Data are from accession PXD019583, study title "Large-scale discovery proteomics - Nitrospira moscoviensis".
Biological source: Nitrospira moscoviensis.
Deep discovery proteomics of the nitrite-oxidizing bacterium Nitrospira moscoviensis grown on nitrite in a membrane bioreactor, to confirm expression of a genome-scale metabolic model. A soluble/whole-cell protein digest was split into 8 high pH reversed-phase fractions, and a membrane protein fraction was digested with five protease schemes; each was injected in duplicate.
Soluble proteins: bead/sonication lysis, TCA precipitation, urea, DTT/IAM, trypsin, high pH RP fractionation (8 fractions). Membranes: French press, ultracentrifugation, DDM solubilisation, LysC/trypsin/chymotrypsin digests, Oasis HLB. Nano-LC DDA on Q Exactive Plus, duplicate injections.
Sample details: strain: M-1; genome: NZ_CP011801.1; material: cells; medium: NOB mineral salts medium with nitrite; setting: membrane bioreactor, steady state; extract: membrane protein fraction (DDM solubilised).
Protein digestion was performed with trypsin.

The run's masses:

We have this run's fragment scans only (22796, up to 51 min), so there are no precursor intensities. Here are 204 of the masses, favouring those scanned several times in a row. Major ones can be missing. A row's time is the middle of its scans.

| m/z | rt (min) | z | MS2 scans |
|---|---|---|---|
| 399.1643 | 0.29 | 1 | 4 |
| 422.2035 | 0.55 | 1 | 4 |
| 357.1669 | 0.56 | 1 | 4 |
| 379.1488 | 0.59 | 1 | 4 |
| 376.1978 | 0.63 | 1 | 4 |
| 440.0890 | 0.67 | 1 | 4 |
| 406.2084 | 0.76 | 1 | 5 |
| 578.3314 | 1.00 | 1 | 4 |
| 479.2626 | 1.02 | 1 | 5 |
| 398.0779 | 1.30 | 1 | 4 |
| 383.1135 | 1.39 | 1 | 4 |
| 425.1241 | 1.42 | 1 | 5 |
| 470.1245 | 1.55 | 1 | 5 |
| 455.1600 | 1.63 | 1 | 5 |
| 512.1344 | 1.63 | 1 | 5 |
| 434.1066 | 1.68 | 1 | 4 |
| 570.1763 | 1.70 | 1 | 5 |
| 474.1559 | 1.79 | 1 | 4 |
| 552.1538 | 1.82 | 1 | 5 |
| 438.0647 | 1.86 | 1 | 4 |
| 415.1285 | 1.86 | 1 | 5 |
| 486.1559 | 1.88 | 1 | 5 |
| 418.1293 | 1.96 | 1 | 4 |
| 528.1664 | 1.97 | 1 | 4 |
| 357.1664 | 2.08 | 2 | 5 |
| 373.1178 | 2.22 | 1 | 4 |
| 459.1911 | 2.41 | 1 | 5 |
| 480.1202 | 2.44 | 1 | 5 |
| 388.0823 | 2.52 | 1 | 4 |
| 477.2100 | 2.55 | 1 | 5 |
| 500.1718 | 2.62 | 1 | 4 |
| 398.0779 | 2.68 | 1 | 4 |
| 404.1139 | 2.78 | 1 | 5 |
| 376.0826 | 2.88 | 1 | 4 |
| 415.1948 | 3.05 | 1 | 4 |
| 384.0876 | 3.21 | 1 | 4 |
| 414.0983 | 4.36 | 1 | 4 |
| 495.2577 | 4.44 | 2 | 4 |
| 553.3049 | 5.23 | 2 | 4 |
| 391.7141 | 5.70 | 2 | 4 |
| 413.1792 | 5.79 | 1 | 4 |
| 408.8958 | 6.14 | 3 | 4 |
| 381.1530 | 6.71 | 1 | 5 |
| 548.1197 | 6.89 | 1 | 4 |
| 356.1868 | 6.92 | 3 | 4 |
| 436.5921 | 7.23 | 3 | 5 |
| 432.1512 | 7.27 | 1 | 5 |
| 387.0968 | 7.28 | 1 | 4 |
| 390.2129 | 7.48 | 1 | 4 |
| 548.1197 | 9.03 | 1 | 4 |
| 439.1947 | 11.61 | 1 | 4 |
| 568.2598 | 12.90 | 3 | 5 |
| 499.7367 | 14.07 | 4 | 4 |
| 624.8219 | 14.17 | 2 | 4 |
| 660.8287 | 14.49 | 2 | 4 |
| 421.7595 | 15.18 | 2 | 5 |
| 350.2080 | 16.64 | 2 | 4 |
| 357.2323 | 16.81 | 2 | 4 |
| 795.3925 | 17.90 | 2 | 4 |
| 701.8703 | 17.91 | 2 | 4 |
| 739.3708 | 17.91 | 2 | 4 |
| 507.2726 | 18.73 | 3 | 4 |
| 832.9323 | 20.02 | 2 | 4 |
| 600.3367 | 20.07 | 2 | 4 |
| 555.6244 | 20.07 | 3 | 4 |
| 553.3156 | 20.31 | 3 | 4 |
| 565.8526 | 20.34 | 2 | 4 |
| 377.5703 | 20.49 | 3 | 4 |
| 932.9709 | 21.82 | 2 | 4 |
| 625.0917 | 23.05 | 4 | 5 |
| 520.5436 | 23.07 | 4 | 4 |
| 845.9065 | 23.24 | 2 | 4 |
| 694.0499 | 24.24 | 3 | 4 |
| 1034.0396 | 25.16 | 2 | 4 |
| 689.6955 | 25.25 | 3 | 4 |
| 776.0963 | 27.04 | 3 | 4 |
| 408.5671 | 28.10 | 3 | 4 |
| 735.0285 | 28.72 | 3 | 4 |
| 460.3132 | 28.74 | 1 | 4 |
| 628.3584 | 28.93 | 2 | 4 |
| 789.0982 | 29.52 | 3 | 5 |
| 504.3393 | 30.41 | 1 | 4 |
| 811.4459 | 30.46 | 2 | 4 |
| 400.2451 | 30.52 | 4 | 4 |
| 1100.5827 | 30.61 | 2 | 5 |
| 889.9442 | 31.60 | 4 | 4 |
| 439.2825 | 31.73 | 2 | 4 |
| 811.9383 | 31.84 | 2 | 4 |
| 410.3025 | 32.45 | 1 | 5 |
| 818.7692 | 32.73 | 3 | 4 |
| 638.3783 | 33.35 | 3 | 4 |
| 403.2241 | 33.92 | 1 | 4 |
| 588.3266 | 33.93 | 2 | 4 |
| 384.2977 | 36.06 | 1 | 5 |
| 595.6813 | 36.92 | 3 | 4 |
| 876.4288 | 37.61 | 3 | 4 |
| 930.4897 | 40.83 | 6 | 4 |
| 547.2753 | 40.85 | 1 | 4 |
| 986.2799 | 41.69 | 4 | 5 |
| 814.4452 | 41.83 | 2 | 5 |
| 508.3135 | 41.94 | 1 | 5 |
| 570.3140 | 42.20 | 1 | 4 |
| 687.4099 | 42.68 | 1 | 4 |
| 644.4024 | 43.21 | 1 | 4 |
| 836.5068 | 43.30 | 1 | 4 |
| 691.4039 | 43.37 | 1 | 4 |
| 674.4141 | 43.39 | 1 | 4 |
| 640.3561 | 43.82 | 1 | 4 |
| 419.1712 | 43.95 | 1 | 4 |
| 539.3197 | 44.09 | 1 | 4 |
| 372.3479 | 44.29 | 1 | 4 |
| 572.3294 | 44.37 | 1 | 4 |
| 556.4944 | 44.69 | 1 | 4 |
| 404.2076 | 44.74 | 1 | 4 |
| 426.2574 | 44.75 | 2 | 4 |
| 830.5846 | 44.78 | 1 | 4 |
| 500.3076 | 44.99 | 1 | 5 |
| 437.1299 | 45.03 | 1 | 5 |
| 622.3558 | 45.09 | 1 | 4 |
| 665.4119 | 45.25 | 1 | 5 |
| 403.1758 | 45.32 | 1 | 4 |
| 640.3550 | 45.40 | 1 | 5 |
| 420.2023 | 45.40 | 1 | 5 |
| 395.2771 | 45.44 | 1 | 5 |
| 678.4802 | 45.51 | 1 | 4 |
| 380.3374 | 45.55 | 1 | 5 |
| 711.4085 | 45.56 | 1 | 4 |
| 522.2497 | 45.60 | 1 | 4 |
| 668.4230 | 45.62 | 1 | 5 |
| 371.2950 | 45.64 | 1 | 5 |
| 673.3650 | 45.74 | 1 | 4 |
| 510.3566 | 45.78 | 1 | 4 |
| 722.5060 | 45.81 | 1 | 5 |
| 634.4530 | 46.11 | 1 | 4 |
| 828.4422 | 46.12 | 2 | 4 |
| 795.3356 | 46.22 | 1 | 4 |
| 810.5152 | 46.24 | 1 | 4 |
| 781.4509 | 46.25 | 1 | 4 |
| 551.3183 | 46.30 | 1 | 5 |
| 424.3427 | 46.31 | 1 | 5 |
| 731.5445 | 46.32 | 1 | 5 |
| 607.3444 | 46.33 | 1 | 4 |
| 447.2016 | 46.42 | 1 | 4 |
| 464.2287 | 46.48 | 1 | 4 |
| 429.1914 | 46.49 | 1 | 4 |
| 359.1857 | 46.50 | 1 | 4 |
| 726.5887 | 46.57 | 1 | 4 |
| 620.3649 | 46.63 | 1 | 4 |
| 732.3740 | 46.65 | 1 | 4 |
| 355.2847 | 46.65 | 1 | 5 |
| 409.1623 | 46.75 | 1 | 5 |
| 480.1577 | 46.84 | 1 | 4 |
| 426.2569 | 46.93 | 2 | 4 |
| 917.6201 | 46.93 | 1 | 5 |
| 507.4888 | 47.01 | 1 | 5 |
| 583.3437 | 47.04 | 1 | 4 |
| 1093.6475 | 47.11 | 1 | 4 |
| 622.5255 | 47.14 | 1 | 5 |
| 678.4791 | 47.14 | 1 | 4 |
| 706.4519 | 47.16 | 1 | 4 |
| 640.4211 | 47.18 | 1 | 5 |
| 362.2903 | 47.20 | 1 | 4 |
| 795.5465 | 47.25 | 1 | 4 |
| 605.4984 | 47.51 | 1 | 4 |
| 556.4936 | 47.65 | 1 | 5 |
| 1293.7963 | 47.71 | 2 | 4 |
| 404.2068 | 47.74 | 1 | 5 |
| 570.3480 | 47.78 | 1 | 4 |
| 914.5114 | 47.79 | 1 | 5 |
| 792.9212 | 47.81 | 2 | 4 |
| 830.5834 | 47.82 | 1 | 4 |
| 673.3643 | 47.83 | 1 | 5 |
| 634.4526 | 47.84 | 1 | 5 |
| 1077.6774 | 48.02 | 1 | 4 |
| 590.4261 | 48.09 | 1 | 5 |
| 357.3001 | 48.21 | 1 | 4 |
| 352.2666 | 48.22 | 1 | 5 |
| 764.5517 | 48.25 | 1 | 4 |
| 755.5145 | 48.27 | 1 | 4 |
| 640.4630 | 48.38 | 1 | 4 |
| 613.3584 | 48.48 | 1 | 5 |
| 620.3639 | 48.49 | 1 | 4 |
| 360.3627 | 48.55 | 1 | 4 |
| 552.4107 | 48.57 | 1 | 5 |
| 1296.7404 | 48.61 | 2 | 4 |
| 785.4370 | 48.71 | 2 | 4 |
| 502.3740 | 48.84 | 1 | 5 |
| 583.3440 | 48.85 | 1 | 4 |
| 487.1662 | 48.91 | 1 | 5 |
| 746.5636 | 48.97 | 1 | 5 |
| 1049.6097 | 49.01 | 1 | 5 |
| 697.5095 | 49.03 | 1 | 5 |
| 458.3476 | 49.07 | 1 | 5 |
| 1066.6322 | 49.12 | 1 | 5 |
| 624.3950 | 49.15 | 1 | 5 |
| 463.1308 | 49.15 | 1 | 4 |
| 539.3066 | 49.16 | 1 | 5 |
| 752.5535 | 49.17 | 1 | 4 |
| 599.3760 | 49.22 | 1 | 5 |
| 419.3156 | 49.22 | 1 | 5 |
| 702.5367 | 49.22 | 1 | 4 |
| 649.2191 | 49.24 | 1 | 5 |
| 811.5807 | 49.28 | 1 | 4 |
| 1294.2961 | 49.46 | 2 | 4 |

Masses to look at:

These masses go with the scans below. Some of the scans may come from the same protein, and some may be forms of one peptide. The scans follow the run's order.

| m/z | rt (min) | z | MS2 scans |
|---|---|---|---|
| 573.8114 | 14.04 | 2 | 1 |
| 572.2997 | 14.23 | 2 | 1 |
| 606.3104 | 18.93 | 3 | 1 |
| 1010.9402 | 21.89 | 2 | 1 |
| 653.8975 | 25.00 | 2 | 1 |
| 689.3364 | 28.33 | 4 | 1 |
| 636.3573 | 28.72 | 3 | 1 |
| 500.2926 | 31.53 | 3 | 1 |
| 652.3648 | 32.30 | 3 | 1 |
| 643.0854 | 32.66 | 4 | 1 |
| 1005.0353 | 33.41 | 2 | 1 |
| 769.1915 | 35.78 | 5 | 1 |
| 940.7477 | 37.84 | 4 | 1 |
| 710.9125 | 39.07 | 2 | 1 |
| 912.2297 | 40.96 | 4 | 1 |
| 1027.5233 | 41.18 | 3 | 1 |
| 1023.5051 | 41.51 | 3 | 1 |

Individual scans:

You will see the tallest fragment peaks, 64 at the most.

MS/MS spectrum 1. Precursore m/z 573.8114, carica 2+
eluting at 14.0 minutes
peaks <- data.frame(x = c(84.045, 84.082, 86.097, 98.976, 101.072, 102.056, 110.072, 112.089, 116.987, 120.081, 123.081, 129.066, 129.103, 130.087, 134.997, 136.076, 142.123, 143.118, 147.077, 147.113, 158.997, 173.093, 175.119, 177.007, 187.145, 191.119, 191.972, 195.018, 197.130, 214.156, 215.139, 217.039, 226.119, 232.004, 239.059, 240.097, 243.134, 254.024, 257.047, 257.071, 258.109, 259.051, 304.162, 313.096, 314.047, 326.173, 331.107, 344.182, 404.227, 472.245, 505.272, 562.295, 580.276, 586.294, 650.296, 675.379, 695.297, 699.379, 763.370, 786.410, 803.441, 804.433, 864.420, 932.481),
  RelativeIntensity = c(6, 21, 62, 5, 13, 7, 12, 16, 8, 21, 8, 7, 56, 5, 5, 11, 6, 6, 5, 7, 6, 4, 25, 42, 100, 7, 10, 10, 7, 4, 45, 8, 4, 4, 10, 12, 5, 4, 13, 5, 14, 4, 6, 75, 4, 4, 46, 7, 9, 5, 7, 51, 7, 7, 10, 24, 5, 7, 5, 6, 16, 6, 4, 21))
Interpreted peaks: 84.045: Imm-E-H2O, 86.097: Imm-L/I, 101.072: Imm-Q, 102.056: Imm-E, 112.089: Imm-R-NH3, 173.093: int TA, 175.119: y1, 187.145: a2, 197.130: b2-H2O, 215.139: b2, 240.097: int EQ-H2O, 243.134: int LE, 258.109: int EQ, 326.173: b3-H2O, 344.182: b3, 404.227: y4, 472.245: b4, 505.272: y5, 562.295: y6, 675.379: y7, 786.410: y8-NH3, 803.441: y8, 932.481: y9
Match: TLEQIGTGTAR
Match probability: 99%

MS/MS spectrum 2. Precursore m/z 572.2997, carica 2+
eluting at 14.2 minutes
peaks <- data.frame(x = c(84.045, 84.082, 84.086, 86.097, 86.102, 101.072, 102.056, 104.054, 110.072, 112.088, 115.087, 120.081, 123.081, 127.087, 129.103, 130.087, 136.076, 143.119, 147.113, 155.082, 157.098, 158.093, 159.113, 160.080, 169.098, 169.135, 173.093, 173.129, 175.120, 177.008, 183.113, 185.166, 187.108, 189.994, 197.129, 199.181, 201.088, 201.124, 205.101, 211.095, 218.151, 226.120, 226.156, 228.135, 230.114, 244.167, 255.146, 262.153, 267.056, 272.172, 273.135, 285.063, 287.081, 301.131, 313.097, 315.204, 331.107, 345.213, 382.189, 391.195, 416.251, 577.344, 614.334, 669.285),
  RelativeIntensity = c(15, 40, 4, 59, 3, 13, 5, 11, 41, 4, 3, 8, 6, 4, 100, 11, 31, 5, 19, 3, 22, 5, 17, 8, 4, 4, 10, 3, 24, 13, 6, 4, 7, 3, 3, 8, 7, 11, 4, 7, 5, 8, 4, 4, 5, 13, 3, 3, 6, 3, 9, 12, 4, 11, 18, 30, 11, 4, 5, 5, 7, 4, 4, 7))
Interpreted peaks: 84.045: Imm-E-H2O, 86.097: Imm-L/I, 102.056: Imm-E, 110.072: Imm-H, 112.088: Imm-R-NH3, 120.081: Imm-F, 158.093: y1-NH3, 159.113: a2, 169.098: b2-H2O, 175.120: y1, 187.108: b2, 577.344: y5
Match: SVENHLAFAR
Match probability: 80%

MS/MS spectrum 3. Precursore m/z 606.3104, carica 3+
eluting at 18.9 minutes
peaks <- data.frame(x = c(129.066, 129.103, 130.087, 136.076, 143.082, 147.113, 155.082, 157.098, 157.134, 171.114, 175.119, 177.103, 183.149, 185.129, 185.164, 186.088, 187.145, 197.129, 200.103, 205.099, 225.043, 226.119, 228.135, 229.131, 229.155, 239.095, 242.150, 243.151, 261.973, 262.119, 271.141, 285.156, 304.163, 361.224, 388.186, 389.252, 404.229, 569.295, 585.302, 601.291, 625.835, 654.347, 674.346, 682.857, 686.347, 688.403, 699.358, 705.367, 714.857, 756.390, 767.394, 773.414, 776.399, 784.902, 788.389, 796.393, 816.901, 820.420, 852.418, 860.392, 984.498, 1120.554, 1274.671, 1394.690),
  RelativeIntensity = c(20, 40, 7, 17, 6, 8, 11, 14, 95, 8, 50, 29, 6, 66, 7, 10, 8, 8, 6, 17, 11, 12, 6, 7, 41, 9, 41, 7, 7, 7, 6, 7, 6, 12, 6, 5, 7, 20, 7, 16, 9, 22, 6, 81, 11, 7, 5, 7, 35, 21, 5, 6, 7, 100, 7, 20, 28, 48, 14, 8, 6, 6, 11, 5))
Interpreted peaks: 157.134: a2, 175.119: y1, 185.129: b2, 228.135: int GGL, 242.150: b3, 262.119: int GFG, 285.156: int GGLG, 304.163: y2, 388.186: y3-NH3, 569.295: y10-CH4SO++, 585.302: y5-CH4SO, 601.291: y10++, 654.347: y12-CH4SO++, 682.857: y13-CH4SO++, 686.347: y12++, 714.857: y13++, 756.390: y14-CH4SO++, 784.902: y15-CH4SO++, 788.389: y14++, 796.393: y7-CH4SO, 816.901: y15++, 820.420: y16-CH4SO++, 852.418: y16++, 860.392: y7, 1394.690: b14-H2O
Match: LAGFGGLGQRPNPM[Oxidation]TER
Match probability: 99%
Probable second peptide in the scan: AGAGANTIAATIHPYPTQAEVNKK/4 at m/z 606.57, with 129.066: b2, 147.113: y1, 200.103: b3, 389.252: y3, 688.403: y6, 1274.671: y11

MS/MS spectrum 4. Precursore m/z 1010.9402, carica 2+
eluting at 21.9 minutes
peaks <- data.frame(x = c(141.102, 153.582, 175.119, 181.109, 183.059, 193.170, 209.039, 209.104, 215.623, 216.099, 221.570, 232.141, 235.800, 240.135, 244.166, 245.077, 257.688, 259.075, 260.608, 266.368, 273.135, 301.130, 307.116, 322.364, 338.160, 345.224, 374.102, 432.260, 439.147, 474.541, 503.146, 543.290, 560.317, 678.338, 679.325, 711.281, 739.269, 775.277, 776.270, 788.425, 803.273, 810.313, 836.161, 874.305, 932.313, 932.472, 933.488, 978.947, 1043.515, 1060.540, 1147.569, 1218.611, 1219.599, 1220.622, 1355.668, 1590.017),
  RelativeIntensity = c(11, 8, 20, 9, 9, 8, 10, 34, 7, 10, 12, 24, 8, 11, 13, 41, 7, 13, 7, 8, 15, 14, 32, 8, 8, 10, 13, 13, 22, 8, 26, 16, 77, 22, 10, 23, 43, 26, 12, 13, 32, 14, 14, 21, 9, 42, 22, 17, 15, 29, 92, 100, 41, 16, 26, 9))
Interpreted peaks: 175.119: y1, 181.109: int HA-CO, 209.104: int HA, 216.099: int SQ, 232.141: y2, 245.077: int DE, 259.075: b2, 273.135: int YH-CO, 301.130: int YH, 345.224: y3, 374.102: b3, 432.260: y4, 439.147: b4-CH4SO, 503.146: b4, 543.290: y5-NH3, 560.317: y5, 678.338: y13++, 739.269: b6-CH4SO, 775.277: a6, 788.425: y7, 803.273: b6, 874.305: b7, 932.472: y9, 1043.515: y10-NH3, 1060.540: y10, 1147.569: y11, 1218.611: y12, 1355.668: y13
Match: [Gln->pyro-Glu]-QM[Oxidation]DEYHASQGSLDQSLGR
Match probability: 99%

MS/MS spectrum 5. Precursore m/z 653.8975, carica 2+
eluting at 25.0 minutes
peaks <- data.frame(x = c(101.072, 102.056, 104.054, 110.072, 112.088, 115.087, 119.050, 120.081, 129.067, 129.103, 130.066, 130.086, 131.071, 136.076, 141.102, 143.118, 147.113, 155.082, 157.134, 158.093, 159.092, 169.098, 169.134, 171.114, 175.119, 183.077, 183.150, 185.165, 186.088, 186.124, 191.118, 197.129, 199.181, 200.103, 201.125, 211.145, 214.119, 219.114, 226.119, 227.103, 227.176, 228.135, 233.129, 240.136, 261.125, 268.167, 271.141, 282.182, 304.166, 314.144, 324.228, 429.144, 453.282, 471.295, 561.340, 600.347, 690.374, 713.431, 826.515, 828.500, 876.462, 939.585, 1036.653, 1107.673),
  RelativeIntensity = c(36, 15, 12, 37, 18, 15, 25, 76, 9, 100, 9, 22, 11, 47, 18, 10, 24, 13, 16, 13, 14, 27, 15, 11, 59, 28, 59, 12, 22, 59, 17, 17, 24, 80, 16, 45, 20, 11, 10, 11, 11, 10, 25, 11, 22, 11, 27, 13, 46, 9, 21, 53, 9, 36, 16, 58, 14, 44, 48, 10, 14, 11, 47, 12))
Interpreted peaks: 101.072: Imm-Q, 112.088: Imm-R-NH3, 158.093: y1-NH3, 175.119: y1, 183.077: b2-NH3, 200.103: b2, 271.141: b3, 282.182: int API, 324.228: int PIL, 600.347: y6, 713.431: y7, 826.515: y8, 1036.653: y10
Match: AQAPILLGSPALR
Match probability: 99%

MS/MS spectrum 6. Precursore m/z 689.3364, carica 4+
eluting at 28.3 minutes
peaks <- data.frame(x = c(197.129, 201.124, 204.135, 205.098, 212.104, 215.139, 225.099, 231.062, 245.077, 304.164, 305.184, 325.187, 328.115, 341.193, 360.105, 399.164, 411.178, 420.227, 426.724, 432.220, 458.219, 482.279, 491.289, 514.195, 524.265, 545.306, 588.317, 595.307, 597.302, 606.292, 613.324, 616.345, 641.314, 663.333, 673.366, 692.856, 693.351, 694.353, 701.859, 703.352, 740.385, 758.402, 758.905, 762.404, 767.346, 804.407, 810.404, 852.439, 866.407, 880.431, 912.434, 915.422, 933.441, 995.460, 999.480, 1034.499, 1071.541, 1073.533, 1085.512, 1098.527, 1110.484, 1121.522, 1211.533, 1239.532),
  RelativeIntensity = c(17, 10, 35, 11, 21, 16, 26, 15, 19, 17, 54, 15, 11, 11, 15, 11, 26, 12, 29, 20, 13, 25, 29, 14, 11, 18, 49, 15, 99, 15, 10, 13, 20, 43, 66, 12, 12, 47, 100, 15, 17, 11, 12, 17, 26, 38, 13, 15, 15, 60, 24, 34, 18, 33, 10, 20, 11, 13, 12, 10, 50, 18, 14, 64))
Interpreted peaks: 197.129: a2, 201.124: int VT, 204.135: y2, 215.139: int LT, 231.062: int DD, 245.077: int DE, 305.184: y3, 341.193: int PSR, 360.105: int DDE, 399.164: int DPW, 482.279: b4, 491.289: y5, 514.195: int DPWD, 597.302: b5, 641.314: int PSRYH, 663.333: y7, 692.856: y13-H2O++, 693.351: y13-NH3++, 694.353: b6, 701.859: y13++, 740.385: int PSRYHV, 758.402: y14++, 758.905: y14++ 13C, 762.404: y8, 852.439: a7, 880.431: b7, 995.460: b8, 1110.484: b9, 1211.533: a10, 1239.532: b10
Match: [Gln->pyro-Glu]-QLTRDPWDDEIPSRYHVGDSVTGK
Match probability: 99%

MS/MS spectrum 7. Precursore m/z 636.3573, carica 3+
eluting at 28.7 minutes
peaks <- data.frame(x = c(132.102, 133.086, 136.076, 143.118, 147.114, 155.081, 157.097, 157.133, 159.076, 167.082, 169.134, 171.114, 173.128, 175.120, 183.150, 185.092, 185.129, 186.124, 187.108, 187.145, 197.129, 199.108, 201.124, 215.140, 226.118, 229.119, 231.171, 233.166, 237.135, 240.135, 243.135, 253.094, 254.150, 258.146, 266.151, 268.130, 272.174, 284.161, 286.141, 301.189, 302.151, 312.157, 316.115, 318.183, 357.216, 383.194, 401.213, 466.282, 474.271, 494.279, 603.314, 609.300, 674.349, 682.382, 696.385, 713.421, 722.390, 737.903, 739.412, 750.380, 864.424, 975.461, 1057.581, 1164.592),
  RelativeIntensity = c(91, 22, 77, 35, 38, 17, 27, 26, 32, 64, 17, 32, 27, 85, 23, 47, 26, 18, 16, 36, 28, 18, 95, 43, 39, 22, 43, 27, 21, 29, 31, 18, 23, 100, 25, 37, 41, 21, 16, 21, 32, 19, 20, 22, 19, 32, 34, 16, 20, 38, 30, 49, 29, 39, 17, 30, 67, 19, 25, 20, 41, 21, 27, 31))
Interpreted peaks: 132.102: y1, 159.076: b2, 231.171: y2, 240.135: b3-H2O, 258.146: b3, 266.151: int PSV-H2O, 268.130: int TPS-H2O, 284.161: int PSV, 286.141: int TPS, 316.115: int EEG, 357.216: b4, 466.282: a5, 494.279: b5, 609.300: b6, 696.385: b13++, 722.390: b7, 737.903: b14-H2O++, 1057.581: y10
Match: TGVVHDIKIEEGLTPSVL
Match probability: 99%

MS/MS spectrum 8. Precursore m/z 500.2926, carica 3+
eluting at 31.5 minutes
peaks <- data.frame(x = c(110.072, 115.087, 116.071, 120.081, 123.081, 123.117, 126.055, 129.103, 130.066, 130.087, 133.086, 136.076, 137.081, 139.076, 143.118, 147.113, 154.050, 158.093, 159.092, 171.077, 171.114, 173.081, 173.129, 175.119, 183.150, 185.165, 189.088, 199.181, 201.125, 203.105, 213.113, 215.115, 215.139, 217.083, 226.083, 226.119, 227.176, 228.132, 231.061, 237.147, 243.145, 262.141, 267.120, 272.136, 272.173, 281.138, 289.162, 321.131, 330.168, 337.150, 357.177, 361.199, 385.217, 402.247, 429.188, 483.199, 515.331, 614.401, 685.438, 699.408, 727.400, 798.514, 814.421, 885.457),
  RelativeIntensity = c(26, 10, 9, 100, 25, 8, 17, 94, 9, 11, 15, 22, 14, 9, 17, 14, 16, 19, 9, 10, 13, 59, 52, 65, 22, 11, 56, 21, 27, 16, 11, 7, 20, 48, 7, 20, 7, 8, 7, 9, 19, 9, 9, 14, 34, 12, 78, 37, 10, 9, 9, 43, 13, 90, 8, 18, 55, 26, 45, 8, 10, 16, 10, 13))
Interpreted peaks: 158.093: y1-NH3, 175.119: y1, 189.088: a2, 215.115: y2-NH3, 217.083: b2, 228.132: int LGG, 272.136: y3-NH3, 289.162: y3, 330.168: b3, 357.177: int LEN, 385.217: y4-NH3, 402.247: y4, 515.331: y5, 614.401: y6, 685.438: y7, 798.514: y8
Match: SELENKIAVLLGGR
Match probability: 99%

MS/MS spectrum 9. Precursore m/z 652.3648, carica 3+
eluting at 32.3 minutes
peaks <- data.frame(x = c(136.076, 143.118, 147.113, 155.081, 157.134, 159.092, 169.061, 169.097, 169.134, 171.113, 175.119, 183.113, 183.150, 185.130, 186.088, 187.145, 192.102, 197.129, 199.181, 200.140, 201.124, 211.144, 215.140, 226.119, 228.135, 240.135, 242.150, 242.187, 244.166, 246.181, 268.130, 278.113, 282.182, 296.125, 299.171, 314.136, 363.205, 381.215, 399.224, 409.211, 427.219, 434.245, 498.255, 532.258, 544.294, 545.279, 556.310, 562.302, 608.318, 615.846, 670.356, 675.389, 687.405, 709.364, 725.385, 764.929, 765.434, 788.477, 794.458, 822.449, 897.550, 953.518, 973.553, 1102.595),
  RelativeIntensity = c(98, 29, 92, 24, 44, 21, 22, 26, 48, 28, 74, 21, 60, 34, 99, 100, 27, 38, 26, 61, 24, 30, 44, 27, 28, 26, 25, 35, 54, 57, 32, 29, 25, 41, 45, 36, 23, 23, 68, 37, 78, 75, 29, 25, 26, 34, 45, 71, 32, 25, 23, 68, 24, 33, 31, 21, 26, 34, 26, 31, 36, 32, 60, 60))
Interpreted peaks: 147.113: y1, 246.181: y2, 296.125: b3-H2O, 299.171: int LAN, 314.136: b3, 399.224: a4, 409.211: b4-H2O, 427.219: b4, 434.245: y4, 498.255: b5, 545.279: y5-NH3, 562.302: y5, 615.846: y11++, 675.389: y6, 725.385: b7, 764.929: y14++, 765.434: y14++ 13C, 788.477: y7, 973.553: y9, 1102.595: y10
Match: [Gln->pyro-Glu]-QTTLANLKEGQLIQGMVK
Match probability: 90%

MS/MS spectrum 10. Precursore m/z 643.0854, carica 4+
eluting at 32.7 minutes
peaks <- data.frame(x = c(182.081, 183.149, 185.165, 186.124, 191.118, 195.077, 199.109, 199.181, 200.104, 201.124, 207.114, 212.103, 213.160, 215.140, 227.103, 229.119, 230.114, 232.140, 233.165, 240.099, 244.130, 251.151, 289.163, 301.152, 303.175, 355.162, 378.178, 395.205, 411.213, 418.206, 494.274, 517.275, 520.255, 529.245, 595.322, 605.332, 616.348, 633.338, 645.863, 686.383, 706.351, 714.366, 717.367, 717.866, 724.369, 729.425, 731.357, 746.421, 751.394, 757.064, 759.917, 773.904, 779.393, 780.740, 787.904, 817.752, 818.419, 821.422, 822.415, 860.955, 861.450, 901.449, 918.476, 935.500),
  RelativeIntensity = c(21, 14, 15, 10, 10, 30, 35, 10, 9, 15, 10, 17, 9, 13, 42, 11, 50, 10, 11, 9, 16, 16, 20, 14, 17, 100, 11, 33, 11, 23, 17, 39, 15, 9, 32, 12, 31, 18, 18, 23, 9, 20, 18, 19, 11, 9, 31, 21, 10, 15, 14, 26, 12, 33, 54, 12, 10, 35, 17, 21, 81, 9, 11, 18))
Interpreted peaks: 212.103: b2-H2O, 230.114: b2, 232.140: y2, 289.163: y5-H2O++, 301.152: b3, 378.178: y3-NH3, 395.205: y3, 411.213: y7++, 494.274: y4, 595.322: y5, 645.863: y11++, 706.351: y6-H2O, 724.369: y6, 757.064: y19+++, 759.917: y13++, 780.740: y20+++, 818.419: b14++, 821.422: y7
Match: TQAFDRNAFLDRLSLPETVYGR
Match probability: 99%

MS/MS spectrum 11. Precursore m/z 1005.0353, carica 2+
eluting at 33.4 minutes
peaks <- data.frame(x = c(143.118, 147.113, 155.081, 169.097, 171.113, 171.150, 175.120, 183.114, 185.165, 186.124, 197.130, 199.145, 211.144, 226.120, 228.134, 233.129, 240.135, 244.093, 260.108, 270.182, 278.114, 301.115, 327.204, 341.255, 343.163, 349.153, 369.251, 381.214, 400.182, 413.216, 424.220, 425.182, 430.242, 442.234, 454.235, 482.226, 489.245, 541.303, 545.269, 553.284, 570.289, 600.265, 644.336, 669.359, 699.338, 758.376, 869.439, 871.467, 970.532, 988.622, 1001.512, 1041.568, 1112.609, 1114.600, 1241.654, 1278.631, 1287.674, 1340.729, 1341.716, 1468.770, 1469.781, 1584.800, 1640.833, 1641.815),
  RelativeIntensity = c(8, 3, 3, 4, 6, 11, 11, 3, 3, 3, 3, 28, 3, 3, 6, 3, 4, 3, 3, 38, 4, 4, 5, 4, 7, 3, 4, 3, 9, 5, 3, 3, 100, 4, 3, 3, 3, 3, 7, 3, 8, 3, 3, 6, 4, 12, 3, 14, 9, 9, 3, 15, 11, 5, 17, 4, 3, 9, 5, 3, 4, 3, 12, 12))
Interpreted peaks: 143.118: int VA-CO, 169.097: int PA, 171.113: int VA, 171.150: a2, 175.120: y1, 199.145: b2, 228.134: int QV, 244.093: int DQ, 270.182: b3, 301.115: int GDQ, 327.204: int VLN, 341.255: a4, 343.163: int DQV, 369.251: b4, 400.182: int VGDQ, 413.216: y4-NH3, 430.242: y4, 442.234: int LNVD, 541.303: b6, 545.269: y5, 644.336: y6, 669.359: b7, 758.376: y7, 871.467: y8, 970.532: y9, 1041.568: y10, 1112.609: y11, 1241.654: y12, 1340.729: y13, 1468.770: y14, 1469.781: y14 13C, 1640.833: y16
Match: VVAVGDQVEAAVLNVDPASR
Match probability: 99%

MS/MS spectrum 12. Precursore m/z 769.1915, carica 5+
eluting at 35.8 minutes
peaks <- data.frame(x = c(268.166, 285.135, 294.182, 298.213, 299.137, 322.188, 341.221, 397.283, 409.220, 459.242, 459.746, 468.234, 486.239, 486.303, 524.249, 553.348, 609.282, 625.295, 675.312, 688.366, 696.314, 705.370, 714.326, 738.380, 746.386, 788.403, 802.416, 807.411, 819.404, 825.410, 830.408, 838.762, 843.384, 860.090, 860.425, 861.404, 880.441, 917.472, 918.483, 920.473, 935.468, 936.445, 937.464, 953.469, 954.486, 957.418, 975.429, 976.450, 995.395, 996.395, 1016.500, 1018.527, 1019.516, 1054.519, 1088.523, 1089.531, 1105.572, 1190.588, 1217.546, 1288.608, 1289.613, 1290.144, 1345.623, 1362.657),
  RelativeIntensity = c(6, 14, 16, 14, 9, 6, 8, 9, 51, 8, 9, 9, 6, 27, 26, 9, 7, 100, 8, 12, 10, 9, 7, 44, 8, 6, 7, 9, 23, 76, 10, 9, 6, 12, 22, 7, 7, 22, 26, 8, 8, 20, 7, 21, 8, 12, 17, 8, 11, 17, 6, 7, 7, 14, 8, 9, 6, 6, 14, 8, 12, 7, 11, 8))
Interpreted peaks: none
Match: not identified

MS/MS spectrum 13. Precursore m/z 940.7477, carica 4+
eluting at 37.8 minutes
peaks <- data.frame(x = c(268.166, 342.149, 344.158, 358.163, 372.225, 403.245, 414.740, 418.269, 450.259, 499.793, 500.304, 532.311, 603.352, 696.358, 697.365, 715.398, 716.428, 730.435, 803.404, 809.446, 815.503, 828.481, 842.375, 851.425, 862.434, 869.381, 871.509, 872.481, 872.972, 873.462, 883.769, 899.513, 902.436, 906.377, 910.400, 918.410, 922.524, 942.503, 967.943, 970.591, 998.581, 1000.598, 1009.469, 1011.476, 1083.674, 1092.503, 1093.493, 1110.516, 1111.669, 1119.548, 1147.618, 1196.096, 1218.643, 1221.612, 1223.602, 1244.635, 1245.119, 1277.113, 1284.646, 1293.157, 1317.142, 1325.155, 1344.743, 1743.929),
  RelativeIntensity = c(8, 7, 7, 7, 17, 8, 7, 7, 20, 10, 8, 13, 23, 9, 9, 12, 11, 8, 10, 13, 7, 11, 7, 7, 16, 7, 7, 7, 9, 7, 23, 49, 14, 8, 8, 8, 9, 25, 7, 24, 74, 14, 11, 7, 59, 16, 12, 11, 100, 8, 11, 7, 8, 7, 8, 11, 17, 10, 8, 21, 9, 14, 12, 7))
Interpreted peaks: 342.149: int PPM[Oxidation], 358.163: int EDI, 403.245: b3, 414.740: b7++, 418.269: y4, 450.259: b8++, 499.793: b9++, 500.304: b4, 532.311: y5, 603.352: y6, 697.365: b6-H2O, 715.398: b6, 716.428: y7, 815.503: y8, 828.481: b7, 851.425: y23+++, 872.481: y16++, 883.769: y24+++, 899.513: b8, 942.503: b17-H2O++, 970.591: a9, 998.581: b9, 1083.674: a10, 1111.669: b10, 1221.612: b22-H2O++, 1293.157: y24-CH4SO++, 1325.155: y24++, 1743.929: y16
Match: VFRPQSIAVLPPM[Oxidation]ASQYDSAREDIQEVIANSLAK
Match probability: 90%

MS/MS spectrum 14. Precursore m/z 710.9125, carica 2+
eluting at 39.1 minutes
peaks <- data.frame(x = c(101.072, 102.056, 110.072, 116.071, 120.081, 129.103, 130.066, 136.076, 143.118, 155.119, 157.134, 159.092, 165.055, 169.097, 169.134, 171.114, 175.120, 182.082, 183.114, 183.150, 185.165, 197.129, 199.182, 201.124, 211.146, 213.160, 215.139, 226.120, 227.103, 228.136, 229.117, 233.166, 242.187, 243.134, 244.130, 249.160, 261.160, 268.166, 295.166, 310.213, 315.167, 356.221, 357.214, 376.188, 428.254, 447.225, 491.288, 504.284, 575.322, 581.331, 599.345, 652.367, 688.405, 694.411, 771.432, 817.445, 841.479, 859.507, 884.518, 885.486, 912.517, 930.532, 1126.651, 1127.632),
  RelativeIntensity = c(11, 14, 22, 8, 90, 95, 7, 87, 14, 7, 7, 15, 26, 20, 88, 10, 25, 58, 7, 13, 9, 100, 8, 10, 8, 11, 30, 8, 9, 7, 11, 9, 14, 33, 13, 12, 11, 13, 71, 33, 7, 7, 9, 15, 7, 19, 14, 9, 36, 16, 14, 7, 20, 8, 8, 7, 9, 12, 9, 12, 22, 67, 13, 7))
Interpreted peaks: 102.056: a1, 120.081: Imm-F, 136.076: Imm-Y, 169.097: int AP, 169.134: int PV-CO, 182.082: y1, 185.165: int VL-CO, 197.129: int PV, 201.124: int DL-CO, 213.160: int VL, 215.139: a2, 229.117: int DL, 233.166: int LF-CO, 242.187: int LK, 243.134: b2, 244.130: int KD, 261.160: int LF, 268.166: int APV, 295.166: y2, 310.213: int PVL, 356.221: b3, 357.214: int LKD, 376.188: int DLF, 447.225: int DLFA, 491.288: y4, 504.284: int KDLF, 581.331: b5-H2O, 599.345: b5, 694.411: b6-H2O, 841.479: b7-H2O, 912.517: b8-H2O, 930.532: b8, 1126.651: b10
Match: ELLKDLFAPVLY
Match probability: 99%

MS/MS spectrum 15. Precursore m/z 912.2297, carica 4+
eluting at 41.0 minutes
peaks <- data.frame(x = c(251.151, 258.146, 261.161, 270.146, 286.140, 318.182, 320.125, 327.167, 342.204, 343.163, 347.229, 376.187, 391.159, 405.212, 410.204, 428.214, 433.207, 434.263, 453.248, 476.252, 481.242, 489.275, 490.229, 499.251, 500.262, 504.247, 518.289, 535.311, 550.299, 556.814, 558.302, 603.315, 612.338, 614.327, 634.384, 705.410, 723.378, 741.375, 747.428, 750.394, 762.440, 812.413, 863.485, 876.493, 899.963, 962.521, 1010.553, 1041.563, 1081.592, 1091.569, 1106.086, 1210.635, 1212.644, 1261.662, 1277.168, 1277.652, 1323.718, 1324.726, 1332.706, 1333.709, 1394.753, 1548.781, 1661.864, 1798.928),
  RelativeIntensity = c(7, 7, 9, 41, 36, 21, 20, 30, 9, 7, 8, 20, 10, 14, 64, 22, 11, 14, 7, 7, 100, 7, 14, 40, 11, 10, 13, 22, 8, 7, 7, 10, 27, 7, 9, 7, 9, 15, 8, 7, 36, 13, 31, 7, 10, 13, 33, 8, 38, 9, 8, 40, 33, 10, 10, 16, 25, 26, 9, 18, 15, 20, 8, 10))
Interpreted peaks: 258.146: a3, 286.140: b3, 318.182: int FGI, 320.125: int DFG, 342.204: int VEL, 343.163: int EGGV, 376.187: int FVE, 405.212: a4, 433.207: b4, 489.275: int IFVE, 490.229: b5, 518.289: y4, 603.315: b6, 747.428: y6, 750.394: b7, 899.963: y16++, 962.521: y8, 1041.563: y19++, 1091.569: b10, 1106.086: y20++, 1212.644: y23++, 1261.662: y11, 1277.168: b25++, 1277.652: b12, 1332.706: y12, 1333.709: y25++, 1548.781: y14, 1661.864: y15, 1798.928: y16
Match: VADFGIFVELEGGVEGLIHISEAGLESQTKLEEK via the M+2 peak
Match probability: 99%

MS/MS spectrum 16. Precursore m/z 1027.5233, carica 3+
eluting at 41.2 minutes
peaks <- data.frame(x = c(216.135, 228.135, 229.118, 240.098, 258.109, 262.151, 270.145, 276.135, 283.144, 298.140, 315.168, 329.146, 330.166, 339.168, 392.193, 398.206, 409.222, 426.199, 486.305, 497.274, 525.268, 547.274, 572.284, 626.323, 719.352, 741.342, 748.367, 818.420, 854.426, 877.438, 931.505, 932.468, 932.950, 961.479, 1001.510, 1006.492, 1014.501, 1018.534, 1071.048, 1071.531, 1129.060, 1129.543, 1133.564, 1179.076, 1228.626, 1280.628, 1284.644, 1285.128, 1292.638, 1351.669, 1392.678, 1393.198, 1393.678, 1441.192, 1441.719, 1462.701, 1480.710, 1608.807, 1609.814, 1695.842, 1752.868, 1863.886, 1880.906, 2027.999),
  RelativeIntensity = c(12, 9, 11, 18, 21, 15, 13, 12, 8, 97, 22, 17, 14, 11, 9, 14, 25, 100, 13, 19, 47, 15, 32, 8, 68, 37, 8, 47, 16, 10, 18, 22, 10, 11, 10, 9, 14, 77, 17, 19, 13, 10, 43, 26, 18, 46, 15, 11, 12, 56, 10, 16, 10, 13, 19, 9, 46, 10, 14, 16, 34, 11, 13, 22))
Interpreted peaks: 216.135: int SK, 228.135: int QV, 229.118: int DI, 240.098: int EQ-H2O, 258.109: int EQ, 262.151: y2, 276.135: int FQ, 298.140: int PAE, 329.146: int AEQ, 330.166: int TDI, 392.193: y3-NH3, 409.222: y3, 426.199: int PAEQ, 525.268: int PAEQV, 572.284: y4, 719.352: y5, 818.420: y6, 931.505: y7, 1001.510: y8-NH3, 1014.501: y17++, 1018.534: y8, 1071.048: y18++, 1133.564: y9, 1179.076: y20++, 1228.626: y21++, 1280.628: y10, 1292.638: y22++, 1351.669: y11, 1392.678: y24++, 1441.192: y25++, 1462.701: y12-H2O, 1480.710: y12, 1608.807: y13, 1609.814: y13 13C, 1695.842: y14, 1752.868: y15, 1863.886: y16-NH3, 1880.906: y16, 2027.999: y17
Match: VVPAEQVTDIFQGSKEAFDSLVFYFSR via the M+1 peak
Match probability: 99%

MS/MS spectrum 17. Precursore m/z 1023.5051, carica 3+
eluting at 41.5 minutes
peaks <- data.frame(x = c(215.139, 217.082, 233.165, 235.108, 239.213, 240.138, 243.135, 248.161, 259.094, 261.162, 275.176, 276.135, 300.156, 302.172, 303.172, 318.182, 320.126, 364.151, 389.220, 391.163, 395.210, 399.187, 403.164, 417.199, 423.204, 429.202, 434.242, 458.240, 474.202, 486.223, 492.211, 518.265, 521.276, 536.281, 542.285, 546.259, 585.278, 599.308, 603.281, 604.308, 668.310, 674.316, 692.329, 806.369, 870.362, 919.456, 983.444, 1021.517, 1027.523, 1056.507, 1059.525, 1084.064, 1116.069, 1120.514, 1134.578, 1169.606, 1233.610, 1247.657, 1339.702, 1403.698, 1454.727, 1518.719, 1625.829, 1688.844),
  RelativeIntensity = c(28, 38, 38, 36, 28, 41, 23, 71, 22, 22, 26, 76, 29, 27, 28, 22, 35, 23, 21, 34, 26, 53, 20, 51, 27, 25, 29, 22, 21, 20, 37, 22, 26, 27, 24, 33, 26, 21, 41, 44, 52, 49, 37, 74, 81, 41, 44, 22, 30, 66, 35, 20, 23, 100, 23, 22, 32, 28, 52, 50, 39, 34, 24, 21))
Interpreted peaks: 248.161: y2, 276.135: int FGA, 300.156: int GLE, 302.172: b3, 318.182: int FIG, 320.126: int DFG, 364.151: int TDF, 389.220: int GAFI, 391.163: int DFGA, 399.187: b4-H2O, 417.199: b4, 423.204: int FGAF, 429.202: int GLEE, 434.242: y3, 521.276: y4, 546.259: b5-H2O, 603.281: b6-H2O, 604.308: y5-CH4SO, 668.310: y5, 674.316: b7-H2O, 692.329: b7, 806.369: y7-CH4SO, 870.362: y7, 919.456: y8-CH4SO, 983.444: y8, 1021.517: y18-H2O++, 1056.507: y9-CH4SO, 1120.514: y9, 1134.578: b22-H2O++, 1169.606: y10-CH4SO, 1233.610: y10, 1339.702: y12-CH4SO, 1403.698: y12, 1454.727: y13-CH4SO, 1518.719: y13, 1688.844: y15
Match: SLTDFGAFIGLEEGIDGLIHISDM[Oxidation]SWTK
Match probability: 99%

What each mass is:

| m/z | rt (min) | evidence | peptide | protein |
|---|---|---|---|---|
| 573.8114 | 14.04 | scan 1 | TLEQIGTGTAR | Putative Carboxymethylenebutenolidase (A0A0K2GDG4) |
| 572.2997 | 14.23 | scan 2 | SVENHLAFAR (uncertain) | lnt, if the peptide is right |
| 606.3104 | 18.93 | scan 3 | LAGFGGLGQRPNPM[Oxidation]TER | Uncharacterized protein (A0A0K2GB67) |
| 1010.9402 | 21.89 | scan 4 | [Gln->pyro-Glu]-QM[Oxidation]DEYHASQGSLDQSLGR | rpsA |
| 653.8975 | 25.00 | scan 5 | AQAPILLGSPALR | lnt |
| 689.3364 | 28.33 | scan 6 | [Gln->pyro-Glu]-QLTRDPWDDEIPSRYHVGDSVTGK | rpsA |
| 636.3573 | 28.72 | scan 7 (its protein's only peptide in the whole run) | TGVVHDIKIEEGLTPSVL | EfeO-type cupredoxin-like domain-containing protein (A0A0K2GHR1) (rests on one peptide) |
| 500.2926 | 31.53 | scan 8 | SELENKIAVLLGGR | ftsH |
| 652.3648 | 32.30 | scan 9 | [Gln->pyro-Glu]-QTTLANLKEGQLIQGMVK | rpsA |
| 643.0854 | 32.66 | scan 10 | TQAFDRNAFLDRLSLPETVYGR | Uncharacterized protein (A0A0K2GB67) |
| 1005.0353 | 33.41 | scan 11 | VVAVGDQVEAAVLNVDPASR | rpsA |
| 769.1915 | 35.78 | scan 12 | not assigned | - |
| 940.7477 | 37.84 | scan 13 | VFRPQSIAVLPPM[Oxidation]ASQYDSAREDIQEVIANSLAK | Lipoprotein (A0A0K2GCM1) |
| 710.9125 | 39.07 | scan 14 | ELLKDLFAPVLY | Putative Carboxymethylenebutenolidase (A0A0K2GDG4) |
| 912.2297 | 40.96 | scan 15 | VADFGIFVELEGGVEGLIHISEAGLESQTKLEEK via the M+2 peak | rpsA |
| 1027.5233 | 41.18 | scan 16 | VVPAEQVTDIFQGSKEAFDSLVFYFSR via the M+1 peak | Lipoprotein (A0A0K2GCM1) |
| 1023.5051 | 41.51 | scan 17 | SLTDFGAFIGLEEGIDGLIHISDM[Oxidation]SWTK | rpsA |

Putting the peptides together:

- Scans 1 and 14: 2 peptides of Putative Carboxymethylenebutenolidase (NITMOv2_2241, A0A0K2GDG4). These scans cover residues 10-20 and 183-194 of its 266 residues.
- Scans 3 and 10: 2 peptides of Uncharacterized protein (NITMOv2_1768, A0A0K2GB67). These scans cover residues 51-72 and 160-176 of its 248 residues.
- Scans 4, 6, 9, 11, 15 and 17: 6 peptides of Small ribosomal subunit protein bS1 (rpsA, A0A0K2G782). These scans cover residues 191-208, 329-348, 381-408, 443-466, 470-503 and 539-556 of its 569 residues.
- Scans 13 and 16: 2 peptides of Lipoprotein (NITMOv2_2289, A0A0K2GCM1). These scans cover residues 37-70 and 77-103 of its 205 residues.